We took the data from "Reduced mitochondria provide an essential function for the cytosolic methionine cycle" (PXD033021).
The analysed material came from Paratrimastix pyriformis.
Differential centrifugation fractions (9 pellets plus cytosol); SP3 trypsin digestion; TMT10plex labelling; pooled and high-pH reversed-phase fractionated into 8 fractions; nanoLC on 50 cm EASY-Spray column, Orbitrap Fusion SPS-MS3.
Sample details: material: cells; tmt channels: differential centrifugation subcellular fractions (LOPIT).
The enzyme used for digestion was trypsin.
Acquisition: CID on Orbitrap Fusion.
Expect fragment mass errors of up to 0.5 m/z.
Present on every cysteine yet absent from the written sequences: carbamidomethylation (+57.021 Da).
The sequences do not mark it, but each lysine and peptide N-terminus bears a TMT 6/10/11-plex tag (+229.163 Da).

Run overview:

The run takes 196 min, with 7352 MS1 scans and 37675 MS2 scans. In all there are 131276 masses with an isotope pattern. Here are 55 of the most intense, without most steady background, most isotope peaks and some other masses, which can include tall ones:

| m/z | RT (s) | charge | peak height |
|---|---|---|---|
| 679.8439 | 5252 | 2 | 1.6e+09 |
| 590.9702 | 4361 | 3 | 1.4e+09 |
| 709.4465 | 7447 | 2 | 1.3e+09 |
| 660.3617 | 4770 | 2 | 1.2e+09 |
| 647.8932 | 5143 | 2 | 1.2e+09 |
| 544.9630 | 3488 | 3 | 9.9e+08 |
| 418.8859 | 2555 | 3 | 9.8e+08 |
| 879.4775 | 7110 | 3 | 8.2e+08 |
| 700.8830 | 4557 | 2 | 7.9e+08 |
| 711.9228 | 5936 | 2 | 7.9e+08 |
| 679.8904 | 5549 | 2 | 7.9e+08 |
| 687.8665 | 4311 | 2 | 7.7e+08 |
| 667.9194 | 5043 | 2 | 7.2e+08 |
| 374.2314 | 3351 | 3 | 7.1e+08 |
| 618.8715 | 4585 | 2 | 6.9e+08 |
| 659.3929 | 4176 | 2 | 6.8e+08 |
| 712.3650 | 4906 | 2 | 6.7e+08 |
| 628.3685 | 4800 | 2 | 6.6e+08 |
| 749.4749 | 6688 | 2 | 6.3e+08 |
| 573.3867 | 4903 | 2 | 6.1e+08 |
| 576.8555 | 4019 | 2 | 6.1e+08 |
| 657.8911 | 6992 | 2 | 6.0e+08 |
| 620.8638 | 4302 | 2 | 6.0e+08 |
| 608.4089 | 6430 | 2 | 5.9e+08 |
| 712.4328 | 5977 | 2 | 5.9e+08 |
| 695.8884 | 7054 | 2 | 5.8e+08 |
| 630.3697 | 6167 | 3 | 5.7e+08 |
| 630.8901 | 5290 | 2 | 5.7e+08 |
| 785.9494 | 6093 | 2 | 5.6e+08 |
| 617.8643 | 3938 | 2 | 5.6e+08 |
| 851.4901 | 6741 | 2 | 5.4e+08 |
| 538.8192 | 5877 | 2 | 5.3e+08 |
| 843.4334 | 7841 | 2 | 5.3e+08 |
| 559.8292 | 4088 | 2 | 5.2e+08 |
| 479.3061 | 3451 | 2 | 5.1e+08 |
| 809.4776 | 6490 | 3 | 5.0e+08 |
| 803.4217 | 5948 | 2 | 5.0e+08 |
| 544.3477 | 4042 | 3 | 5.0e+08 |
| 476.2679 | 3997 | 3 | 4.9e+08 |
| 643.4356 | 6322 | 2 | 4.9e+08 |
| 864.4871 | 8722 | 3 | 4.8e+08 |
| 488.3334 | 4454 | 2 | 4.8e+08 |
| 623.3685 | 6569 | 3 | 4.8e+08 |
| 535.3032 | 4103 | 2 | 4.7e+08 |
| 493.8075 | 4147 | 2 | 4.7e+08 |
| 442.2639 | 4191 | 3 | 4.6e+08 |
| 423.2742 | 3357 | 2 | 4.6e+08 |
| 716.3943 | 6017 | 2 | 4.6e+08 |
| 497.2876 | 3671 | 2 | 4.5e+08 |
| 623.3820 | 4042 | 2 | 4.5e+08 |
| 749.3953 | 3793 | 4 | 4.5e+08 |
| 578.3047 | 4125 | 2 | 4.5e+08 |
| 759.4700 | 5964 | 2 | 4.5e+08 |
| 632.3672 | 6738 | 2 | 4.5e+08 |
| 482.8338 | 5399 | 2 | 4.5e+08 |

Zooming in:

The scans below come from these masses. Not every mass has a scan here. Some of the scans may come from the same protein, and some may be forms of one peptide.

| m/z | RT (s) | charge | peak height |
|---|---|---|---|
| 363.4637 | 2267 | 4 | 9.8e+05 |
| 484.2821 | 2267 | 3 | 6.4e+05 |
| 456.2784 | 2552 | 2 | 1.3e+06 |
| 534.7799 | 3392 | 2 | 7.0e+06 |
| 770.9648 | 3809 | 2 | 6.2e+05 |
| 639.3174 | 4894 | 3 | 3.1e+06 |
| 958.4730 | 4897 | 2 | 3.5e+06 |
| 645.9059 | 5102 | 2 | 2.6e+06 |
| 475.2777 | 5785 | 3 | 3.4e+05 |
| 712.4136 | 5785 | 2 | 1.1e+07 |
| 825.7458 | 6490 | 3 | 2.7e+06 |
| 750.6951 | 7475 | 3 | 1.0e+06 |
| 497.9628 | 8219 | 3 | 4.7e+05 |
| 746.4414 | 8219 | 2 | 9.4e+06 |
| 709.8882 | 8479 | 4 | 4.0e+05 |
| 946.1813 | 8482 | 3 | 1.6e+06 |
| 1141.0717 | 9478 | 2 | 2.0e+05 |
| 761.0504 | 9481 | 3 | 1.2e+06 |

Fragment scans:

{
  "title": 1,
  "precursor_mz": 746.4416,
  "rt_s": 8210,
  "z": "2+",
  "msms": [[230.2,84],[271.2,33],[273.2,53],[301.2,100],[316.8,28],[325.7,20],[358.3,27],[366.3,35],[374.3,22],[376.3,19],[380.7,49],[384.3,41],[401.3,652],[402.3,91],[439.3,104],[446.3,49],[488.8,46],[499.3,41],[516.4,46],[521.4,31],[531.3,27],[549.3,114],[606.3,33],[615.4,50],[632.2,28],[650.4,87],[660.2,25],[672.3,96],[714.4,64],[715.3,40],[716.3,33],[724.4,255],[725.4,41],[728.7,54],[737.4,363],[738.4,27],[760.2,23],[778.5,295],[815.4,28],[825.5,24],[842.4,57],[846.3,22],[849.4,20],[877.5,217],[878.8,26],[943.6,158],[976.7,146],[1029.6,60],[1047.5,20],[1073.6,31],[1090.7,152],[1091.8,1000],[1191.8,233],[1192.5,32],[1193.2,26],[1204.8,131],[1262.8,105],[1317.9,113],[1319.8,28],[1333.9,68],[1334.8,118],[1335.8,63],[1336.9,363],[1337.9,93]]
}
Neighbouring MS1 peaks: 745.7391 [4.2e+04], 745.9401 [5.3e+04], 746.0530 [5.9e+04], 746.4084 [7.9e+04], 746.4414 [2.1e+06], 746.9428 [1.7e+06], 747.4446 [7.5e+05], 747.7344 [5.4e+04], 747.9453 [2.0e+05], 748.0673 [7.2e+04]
Call: ATFTQVVDLLR
Est. probability: 0.99
Close rivals: none
Ions assigned:
  401.3 y3
  516.4 y4
  615.4 y5
  943.6 y8
  1090.7 y9
  1191.8 y10
  301.2 b1
  402.3 b2
  549.3 b3
  650.4 b4
  778.5 b5
  877.5 b6
  976.7 b7
  1091.8 b8
  1204.8 b9
  1317.9 b10
  271.2 y2-NH3
  499.3 y4-NH3
  825.5 y7-NH3
  531.3 b3-H2O
  273.2 a1
  374.3 a2
  521.4 a3
  737.4 precursor-H2O^2+

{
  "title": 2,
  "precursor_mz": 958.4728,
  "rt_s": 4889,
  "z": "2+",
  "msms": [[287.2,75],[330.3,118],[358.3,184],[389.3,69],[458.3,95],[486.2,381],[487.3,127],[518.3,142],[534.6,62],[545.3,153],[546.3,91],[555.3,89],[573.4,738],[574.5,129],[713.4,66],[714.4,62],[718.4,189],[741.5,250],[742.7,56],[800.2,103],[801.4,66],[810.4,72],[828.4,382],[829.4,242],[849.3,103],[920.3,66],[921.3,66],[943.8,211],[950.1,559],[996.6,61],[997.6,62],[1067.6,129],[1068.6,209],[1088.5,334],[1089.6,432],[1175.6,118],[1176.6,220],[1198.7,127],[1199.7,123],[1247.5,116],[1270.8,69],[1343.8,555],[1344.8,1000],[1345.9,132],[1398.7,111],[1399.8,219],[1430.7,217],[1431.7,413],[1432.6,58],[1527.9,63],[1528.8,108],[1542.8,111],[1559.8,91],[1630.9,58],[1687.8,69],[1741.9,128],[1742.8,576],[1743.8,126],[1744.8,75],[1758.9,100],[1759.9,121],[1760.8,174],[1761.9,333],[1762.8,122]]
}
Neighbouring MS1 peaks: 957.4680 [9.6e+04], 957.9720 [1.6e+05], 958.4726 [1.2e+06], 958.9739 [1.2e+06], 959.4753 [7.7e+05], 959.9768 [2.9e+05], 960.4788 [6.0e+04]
Call: GAQSPASPAAMAEEVDR
Est. probability: 0.99
Close rivals: none
Ions assigned:
  389.3 y3
  518.3 y4
  718.4 y6
  849.3 y7
  920.3 y8
  1088.5 y10
  1175.6 y11
  1343.8 y13
  1430.7 y14
  287.2 b1
  358.3 b2
  486.2 b3
  573.4 b4
  741.5 b6
  828.4 b7
  996.6 b9
  1067.6 b10
  1198.7 b11
  1398.7 b13
  1527.9 b14
  1741.9 b16
  555.3 b4-H2O
  810.4 b7-H2O
  330.3 a2
  458.3 a3
  713.4 a6
  487.3 b3 13C
  574.5 b4 13C
  829.4 b7 13C

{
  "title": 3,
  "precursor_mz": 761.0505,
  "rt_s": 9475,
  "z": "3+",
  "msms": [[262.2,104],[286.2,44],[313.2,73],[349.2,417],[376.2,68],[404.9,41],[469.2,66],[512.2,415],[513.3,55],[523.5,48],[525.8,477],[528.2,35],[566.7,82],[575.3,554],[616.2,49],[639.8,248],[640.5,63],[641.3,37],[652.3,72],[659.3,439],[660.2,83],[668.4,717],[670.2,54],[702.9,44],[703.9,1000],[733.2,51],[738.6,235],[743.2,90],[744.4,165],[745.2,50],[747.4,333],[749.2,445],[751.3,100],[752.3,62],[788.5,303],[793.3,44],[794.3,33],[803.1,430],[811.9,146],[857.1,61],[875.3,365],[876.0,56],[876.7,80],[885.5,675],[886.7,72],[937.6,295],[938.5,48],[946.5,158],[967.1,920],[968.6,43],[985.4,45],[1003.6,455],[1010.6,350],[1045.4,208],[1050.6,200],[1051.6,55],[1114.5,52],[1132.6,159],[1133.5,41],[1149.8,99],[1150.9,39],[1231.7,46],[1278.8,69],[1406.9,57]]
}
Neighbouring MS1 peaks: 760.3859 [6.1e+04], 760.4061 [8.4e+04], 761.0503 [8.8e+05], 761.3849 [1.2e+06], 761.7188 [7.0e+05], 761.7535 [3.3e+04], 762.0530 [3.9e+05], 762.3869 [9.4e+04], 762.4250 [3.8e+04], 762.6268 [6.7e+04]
Call: FFQVGEIVEGASEFYSSR
Est. probability: 0.99
Close rivals: none
Ions assigned:
  262.2 y2
  349.2 y3
  512.2 y4
  659.3 y5
  788.5 y6
  875.3 y7
  946.5 y8
  1003.6 y9
  1132.6 y10
  566.7 y10^2+
  1231.7 y11
  652.3 b3
  751.3 b4
  937.6 b6
  1050.6 b7
  525.8 b7^2+
  1149.8 b8
  1278.8 b9
  639.8 b9^2+
  668.4 b10^2+
  1406.9 b11
  703.9 b11^2+
  747.4 b12^2+
  811.9 b13^2+
  885.5 b14^2+
  967.1 b15^2+
  1010.6 b16^2+
  985.4 y9-H2O
  1114.5 y10-H2O
  738.6 b12-H2O^2+
  803.1 b13-H2O^2+
  876.7 b14-H2O^2+
  1045.4 b17-H2O^2+
  513.3 y4 13C
  660.2 y5 13C
  752.3 b4 13C
  938.5 b6 13C
  1051.6 b7 13C
  1133.5 y10 13C
  1150.9 b8 13C

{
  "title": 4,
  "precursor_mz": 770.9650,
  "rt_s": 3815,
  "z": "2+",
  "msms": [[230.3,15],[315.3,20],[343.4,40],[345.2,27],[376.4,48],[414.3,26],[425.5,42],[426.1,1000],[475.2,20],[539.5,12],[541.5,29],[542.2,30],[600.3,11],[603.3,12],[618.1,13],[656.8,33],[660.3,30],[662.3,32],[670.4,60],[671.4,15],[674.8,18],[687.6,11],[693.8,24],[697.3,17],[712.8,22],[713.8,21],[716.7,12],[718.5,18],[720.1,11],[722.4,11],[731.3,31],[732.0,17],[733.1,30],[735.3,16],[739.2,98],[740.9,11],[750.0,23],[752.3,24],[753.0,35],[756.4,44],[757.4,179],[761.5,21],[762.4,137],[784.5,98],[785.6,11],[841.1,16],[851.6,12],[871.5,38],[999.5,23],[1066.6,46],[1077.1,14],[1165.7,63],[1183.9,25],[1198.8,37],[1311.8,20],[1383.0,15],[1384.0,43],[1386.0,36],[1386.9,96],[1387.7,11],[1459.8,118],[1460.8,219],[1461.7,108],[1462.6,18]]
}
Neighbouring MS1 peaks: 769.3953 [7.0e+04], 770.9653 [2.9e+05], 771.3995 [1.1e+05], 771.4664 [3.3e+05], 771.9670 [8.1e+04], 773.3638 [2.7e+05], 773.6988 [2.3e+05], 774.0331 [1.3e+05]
Call: LAQQNPGQVK
Est. probability: 0.99
Close rivals: none
Ions assigned:
  376.4 y1
  660.3 y4
  757.4 y5
  871.5 y6
  999.5 y7
  1198.8 y9
  343.4 b1
  414.3 b2
  542.2 b3
  670.4 b4
  784.5 b5
  1066.6 b8
  1165.7 b9
  315.3 a1
  671.4 b4 13C
  785.6 b5 13C

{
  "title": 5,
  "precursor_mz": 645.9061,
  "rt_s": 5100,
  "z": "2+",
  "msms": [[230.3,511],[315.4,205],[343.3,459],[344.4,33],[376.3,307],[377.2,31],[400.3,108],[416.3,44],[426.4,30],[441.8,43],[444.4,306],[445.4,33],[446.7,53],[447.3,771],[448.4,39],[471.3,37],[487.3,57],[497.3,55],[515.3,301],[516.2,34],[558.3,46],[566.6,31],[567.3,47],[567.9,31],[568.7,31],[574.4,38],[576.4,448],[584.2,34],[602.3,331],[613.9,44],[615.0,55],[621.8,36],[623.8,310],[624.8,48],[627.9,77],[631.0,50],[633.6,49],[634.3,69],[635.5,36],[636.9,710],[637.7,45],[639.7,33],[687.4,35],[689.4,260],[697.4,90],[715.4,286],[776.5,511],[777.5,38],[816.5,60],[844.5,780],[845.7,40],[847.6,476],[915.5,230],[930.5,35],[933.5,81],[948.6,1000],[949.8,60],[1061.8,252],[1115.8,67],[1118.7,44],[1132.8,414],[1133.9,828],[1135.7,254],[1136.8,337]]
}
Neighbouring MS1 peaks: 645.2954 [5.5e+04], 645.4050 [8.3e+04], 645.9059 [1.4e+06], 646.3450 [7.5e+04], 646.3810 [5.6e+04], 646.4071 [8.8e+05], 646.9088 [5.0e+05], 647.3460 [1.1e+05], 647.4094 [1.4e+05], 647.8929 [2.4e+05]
Call: LTASLEAK
Est. probability: 0.99
Close rivals: none
Ions assigned:
  376.3 y1
  447.3 y2
  576.4 y3
  689.4 y4
  776.5 y5
  847.6 y6
  948.6 y7
  343.3 b1
  444.4 b2
  515.3 b3
  602.3 b4
  715.4 b5
  844.5 b6
  915.5 b7
  558.3 y3-H2O
  930.5 y7-H2O
  426.4 b2-H2O
  497.3 b3-H2O
  697.4 b5-H2O
  315.4 a1
  416.3 a2
  487.3 a3
  574.4 a4
  687.4 a5
  816.5 a6
  636.9 precursor-H2O^2+
  377.2 y1 13C
  445.4 b2 13C
  448.4 y2 13C
  516.2 b3 13C
  777.5 y5 13C
  845.7 b6 13C
  949.8 y7 13C

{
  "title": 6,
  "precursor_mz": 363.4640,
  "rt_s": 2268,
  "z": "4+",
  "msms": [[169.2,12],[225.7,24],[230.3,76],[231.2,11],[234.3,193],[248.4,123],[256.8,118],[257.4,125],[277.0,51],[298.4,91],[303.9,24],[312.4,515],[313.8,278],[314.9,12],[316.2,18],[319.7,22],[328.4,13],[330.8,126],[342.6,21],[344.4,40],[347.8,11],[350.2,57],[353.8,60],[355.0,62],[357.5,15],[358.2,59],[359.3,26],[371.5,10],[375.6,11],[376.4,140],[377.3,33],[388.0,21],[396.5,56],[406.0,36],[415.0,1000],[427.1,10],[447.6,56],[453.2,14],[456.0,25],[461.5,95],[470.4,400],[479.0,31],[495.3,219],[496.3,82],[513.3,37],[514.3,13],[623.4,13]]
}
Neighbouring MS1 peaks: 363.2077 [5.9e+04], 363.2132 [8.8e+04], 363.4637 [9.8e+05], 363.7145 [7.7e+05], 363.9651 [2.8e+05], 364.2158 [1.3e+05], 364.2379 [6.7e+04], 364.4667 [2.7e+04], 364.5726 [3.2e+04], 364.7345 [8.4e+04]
Call: QHQPAFHK
Est. probability: 0.99
Close rivals: none
Ions assigned:
  376.4 y1
  513.3 y2
  257.4 y2^2+
  330.8 y3^2+
  415.0 y5^2+
  479.0 y6^2+
  495.3 b2
  248.4 b2^2+
  312.4 b3^2+
  396.5 b5^2+
  377.3 y1 13C
  496.3 b2 13C
  514.3 y2 13C

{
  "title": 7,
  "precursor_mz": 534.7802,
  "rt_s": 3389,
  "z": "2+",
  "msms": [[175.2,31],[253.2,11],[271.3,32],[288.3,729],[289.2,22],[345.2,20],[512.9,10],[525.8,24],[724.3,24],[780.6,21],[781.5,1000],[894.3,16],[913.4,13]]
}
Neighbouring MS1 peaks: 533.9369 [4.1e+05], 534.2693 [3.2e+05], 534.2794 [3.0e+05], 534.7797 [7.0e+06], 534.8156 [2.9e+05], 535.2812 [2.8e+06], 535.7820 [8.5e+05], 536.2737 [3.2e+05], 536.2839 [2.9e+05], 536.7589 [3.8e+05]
Call: DGYTDLR
Est. probability: 0.95
Close rivals: none
Ions assigned:
  175.2 y1
  288.3 y2
  724.3 y6
  345.2 b1
  781.5 b5
  894.3 b6
  271.3 y2-NH3
  525.8 precursor-H2O^2+

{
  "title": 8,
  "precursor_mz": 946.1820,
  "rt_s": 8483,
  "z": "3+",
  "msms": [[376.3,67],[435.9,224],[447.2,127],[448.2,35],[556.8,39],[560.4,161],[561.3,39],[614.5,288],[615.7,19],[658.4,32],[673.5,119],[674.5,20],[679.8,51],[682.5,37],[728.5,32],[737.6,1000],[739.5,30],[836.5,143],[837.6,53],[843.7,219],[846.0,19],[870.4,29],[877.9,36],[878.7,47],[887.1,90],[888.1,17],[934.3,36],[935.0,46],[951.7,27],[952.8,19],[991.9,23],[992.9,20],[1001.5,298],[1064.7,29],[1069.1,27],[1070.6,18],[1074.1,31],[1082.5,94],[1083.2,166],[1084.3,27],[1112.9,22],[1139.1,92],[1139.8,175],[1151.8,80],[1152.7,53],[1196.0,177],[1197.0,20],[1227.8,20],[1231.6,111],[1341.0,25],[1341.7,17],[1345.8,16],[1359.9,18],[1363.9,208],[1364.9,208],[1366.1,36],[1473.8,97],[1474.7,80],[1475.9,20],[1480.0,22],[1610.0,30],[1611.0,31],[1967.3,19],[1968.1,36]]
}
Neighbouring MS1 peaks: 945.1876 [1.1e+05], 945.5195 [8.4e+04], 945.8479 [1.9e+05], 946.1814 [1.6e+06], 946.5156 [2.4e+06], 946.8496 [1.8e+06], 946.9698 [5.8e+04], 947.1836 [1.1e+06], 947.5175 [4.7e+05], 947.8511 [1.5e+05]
Call: AKPDLEDMDPDSLDYLLAK
Est. probability: 0.99
Close rivals: none
Ions assigned:
  376.3 y1
  447.2 y2
  560.4 y3
  673.5 y4
  836.5 y5
  951.7 y6
  1064.7 y7
  1151.8 y8
  1363.9 y10
  682.5 y10^2+
  1610.0 y12
  658.4 b2
  870.4 b4
  435.9 b4^2+
  1112.9 b6
  556.8 b6^2+
  1227.8 b7
  614.5 b7^2+
  679.8 b8^2+
  1473.8 b9
  737.6 b9^2+
  843.7 b11^2+
  887.1 b12^2+
  1001.5 b14^2+
  1082.5 b15^2+
  1139.1 b16^2+
  1196.0 b17^2+
  1231.6 b18^2+
  728.5 b9-H2O^2+
  877.9 b12-H2O^2+
  448.2 y2 13C
  561.3 y3 13C
  674.5 y4 13C
  837.6 y5 13C
  952.8 y6 13C
  1152.7 y8 13C
  1364.9 y10 13C
  1474.7 b9 13C
  1611.0 y12 13C

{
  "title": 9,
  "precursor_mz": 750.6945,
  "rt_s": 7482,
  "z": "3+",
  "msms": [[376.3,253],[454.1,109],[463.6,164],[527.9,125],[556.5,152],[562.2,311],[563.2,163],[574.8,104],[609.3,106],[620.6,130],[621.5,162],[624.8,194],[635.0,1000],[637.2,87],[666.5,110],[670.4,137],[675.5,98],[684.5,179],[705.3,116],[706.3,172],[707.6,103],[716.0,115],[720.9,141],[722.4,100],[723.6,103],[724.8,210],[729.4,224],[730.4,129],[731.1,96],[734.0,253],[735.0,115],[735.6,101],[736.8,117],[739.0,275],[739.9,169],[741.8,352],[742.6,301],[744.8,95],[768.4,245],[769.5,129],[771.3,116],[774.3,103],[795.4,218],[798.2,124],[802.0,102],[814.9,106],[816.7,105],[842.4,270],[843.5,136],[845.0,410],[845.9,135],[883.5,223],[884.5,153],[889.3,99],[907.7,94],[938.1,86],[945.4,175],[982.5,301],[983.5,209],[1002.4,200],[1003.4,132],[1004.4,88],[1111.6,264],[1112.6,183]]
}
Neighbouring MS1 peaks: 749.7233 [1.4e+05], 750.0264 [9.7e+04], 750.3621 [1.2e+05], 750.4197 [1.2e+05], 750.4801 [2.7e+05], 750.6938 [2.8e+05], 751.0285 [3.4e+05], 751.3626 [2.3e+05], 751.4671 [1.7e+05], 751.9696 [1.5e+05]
Call: YSQYACHEVDFFLWR
Est. probability: 0.99
Close rivals: none
Ions assigned:
  621.5 y4
  768.4 y5
  883.5 y6
  982.5 y7
  1111.6 y8
  556.5 y8^2+
  624.8 y9^2+
  705.3 y10^2+
  771.3 b4
  842.4 b5
  1002.4 b6
  635.0 b8^2+
  684.5 b9^2+
  741.8 b10^2+
  945.4 b13^2+
  769.5 y5 13C
  843.5 b5 13C
  884.5 y6 13C
  983.5 y7 13C
  1003.4 b6 13C
  1112.6 y8 13C

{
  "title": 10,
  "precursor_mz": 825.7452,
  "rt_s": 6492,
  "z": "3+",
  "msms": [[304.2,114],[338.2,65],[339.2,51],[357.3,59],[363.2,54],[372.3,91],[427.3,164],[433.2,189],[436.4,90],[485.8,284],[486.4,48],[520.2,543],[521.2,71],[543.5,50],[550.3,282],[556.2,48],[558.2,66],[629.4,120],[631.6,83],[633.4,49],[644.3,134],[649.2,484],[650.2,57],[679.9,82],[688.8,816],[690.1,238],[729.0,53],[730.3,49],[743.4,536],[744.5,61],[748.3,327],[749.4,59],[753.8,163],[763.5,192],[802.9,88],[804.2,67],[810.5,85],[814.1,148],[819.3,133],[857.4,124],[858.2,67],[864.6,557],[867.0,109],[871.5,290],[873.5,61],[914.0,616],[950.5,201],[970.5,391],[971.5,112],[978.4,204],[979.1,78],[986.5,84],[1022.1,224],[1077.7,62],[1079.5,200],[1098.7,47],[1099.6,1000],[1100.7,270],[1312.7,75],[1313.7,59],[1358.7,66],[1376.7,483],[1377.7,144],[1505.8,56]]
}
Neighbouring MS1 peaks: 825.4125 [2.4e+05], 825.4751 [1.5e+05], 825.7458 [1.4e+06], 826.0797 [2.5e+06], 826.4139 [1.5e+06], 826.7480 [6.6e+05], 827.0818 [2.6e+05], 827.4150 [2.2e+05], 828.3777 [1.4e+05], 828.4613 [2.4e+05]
Call: QANTVQVEPSLEMAVESEER
Est. probability: 0.99
Close rivals: none
Ions assigned:
  304.2 y2
  433.2 y3
  520.2 y4
  649.2 y5
  748.3 y6
  819.3 y7
  950.5 y8
  1079.5 y9
  1376.7 y12
  688.8 y12^2+
  1505.8 y13
  753.8 y13^2+
  802.9 y14^2+
  867.0 y15^2+
  543.5 b3
  644.3 b4
  743.4 b5
  372.3 b5^2+
  871.5 b6
  436.4 b6^2+
  970.5 b7
  485.8 b7^2+
  1099.6 b8
  550.3 b8^2+
  763.5 b12^2+
  864.6 b14^2+
  914.0 b15^2+
  978.4 b16^2+
  1022.1 b17^2+
  1358.7 y12-H2O
  679.9 y12-H2O^2+
  633.4 b10-H2O^2+
  1077.7 b18-H2O^2+
  521.2 y4 13C
  650.2 y5 13C
  749.4 y6 13C
  971.5 b7 13C
  1100.7 b8 13C
  1377.7 y12 13C

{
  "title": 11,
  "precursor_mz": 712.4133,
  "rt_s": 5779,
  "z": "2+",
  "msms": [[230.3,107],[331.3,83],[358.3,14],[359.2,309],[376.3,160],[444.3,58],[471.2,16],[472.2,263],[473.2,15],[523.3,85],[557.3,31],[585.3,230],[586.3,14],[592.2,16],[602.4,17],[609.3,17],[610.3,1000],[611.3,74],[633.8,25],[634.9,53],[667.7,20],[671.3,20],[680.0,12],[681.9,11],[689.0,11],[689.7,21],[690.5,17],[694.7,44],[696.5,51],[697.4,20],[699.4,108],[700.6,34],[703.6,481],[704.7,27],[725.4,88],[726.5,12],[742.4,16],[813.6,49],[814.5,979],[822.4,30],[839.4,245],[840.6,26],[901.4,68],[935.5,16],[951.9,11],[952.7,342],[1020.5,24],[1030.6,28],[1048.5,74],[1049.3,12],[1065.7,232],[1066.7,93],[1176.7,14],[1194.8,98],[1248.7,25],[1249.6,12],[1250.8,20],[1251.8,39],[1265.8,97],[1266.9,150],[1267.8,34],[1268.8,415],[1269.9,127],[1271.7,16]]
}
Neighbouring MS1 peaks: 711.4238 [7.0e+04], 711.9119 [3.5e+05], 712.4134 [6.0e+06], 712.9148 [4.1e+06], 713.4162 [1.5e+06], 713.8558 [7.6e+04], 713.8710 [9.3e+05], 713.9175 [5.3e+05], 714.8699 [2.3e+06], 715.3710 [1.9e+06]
Call: EILNDSFK
Est. probability: 0.99
Close rivals: none
Ions assigned:
  376.3 y1
  523.3 y2
  610.3 y3
  725.4 y4
  839.4 y5
  952.7 y6
  1065.7 y7
  359.2 b1
  472.2 b2
  585.3 b3
  699.4 b4
  814.5 b5
  901.4 b6
  1048.5 b7
  822.4 y5-NH3
  1030.6 b7-H2O
  331.3 a1
  444.3 a2
  557.3 a3
  1020.5 a7
  703.6 precursor-H2O^2+
  473.2 b2 13C
  586.3 b3 13C
  611.3 y3 13C
  726.5 y4 13C
  1066.7 y7 13C

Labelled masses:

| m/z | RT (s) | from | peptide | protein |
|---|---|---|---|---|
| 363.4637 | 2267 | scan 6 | QHQPAFHK | TFIIS N-terminal domain-containing protein (A0ABQ8U820) |
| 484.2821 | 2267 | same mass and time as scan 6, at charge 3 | QHQPAFHK | TFIIS N-terminal domain-containing protein (A0ABQ8U820) |
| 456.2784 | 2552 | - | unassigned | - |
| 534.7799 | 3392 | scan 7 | DGYTDLR | Actin-binding protein F (A0ABQ8UXR4) |
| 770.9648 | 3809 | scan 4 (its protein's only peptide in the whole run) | LAQQNPGQVK | Wbp11/ELF5/Saf1 N-terminal domain-containing protein (A0ABQ8UFK1) (rests on one peptide) |
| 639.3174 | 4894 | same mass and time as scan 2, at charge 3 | GAQSPASPAAMAEEVDR | Actin-binding protein F (A0ABQ8UXR4) |
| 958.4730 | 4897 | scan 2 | GAQSPASPAAMAEEVDR | Actin-binding protein F (A0ABQ8UXR4) |
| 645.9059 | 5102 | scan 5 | LTASLEAK | TFIIS N-terminal domain-containing protein (A0ABQ8U820) |
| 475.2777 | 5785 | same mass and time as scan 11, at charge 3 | EILNDSFK | Actin-binding protein F (A0ABQ8UXR4) |
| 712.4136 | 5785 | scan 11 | EILNDSFK | Actin-binding protein F (A0ABQ8UXR4) |
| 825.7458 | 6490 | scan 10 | QANTVQVEPSLEMAVESEER | Actin-binding protein F (A0ABQ8UXR4) |
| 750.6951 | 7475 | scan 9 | YSQYACHEVDFFLWR | Actin-binding protein F (A0ABQ8UXR4) |
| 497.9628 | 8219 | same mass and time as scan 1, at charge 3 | ATFTQVVDLLR | Actin-binding protein F (A0ABQ8UXR4) |
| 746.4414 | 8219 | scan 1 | ATFTQVVDLLR | Actin-binding protein F (A0ABQ8UXR4) |
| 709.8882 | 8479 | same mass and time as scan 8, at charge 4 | AKPDLEDMDPDSLDYLLAK | TFIIS N-terminal domain-containing protein (A0ABQ8U820) |
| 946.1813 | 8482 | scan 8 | AKPDLEDMDPDSLDYLLAK | TFIIS N-terminal domain-containing protein (A0ABQ8U820) |
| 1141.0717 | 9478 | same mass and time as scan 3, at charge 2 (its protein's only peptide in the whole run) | FFQVGEIVEGASEFYSSR | Fcf2 pre-rRNA processing protein (A0ABQ8UIQ9) (rests on one peptide) |
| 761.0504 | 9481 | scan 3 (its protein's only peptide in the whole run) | FFQVGEIVEGASEFYSSR | Fcf2 pre-rRNA processing protein (A0ABQ8UIQ9) (rests on one peptide) |

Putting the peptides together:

- Scans 1, 2, 7, 9, 10 and 11: 6 peptides of Actin-binding protein F (PAPYR_115, A0ABQ8UXR4). These scans cover residues 1368-1382, 1912-1922, 2001-2008, 2175-2191, 2208-2227 and 2370-2376 of its 2416 residues.
- Scans 5, 6 and 8: 3 peptides of TFIIS N-terminal domain-containing protein (PAPYR_9620, A0ABQ8U820). These scans cover residues 335-353, 393-400 and 537-544 of its 653 residues.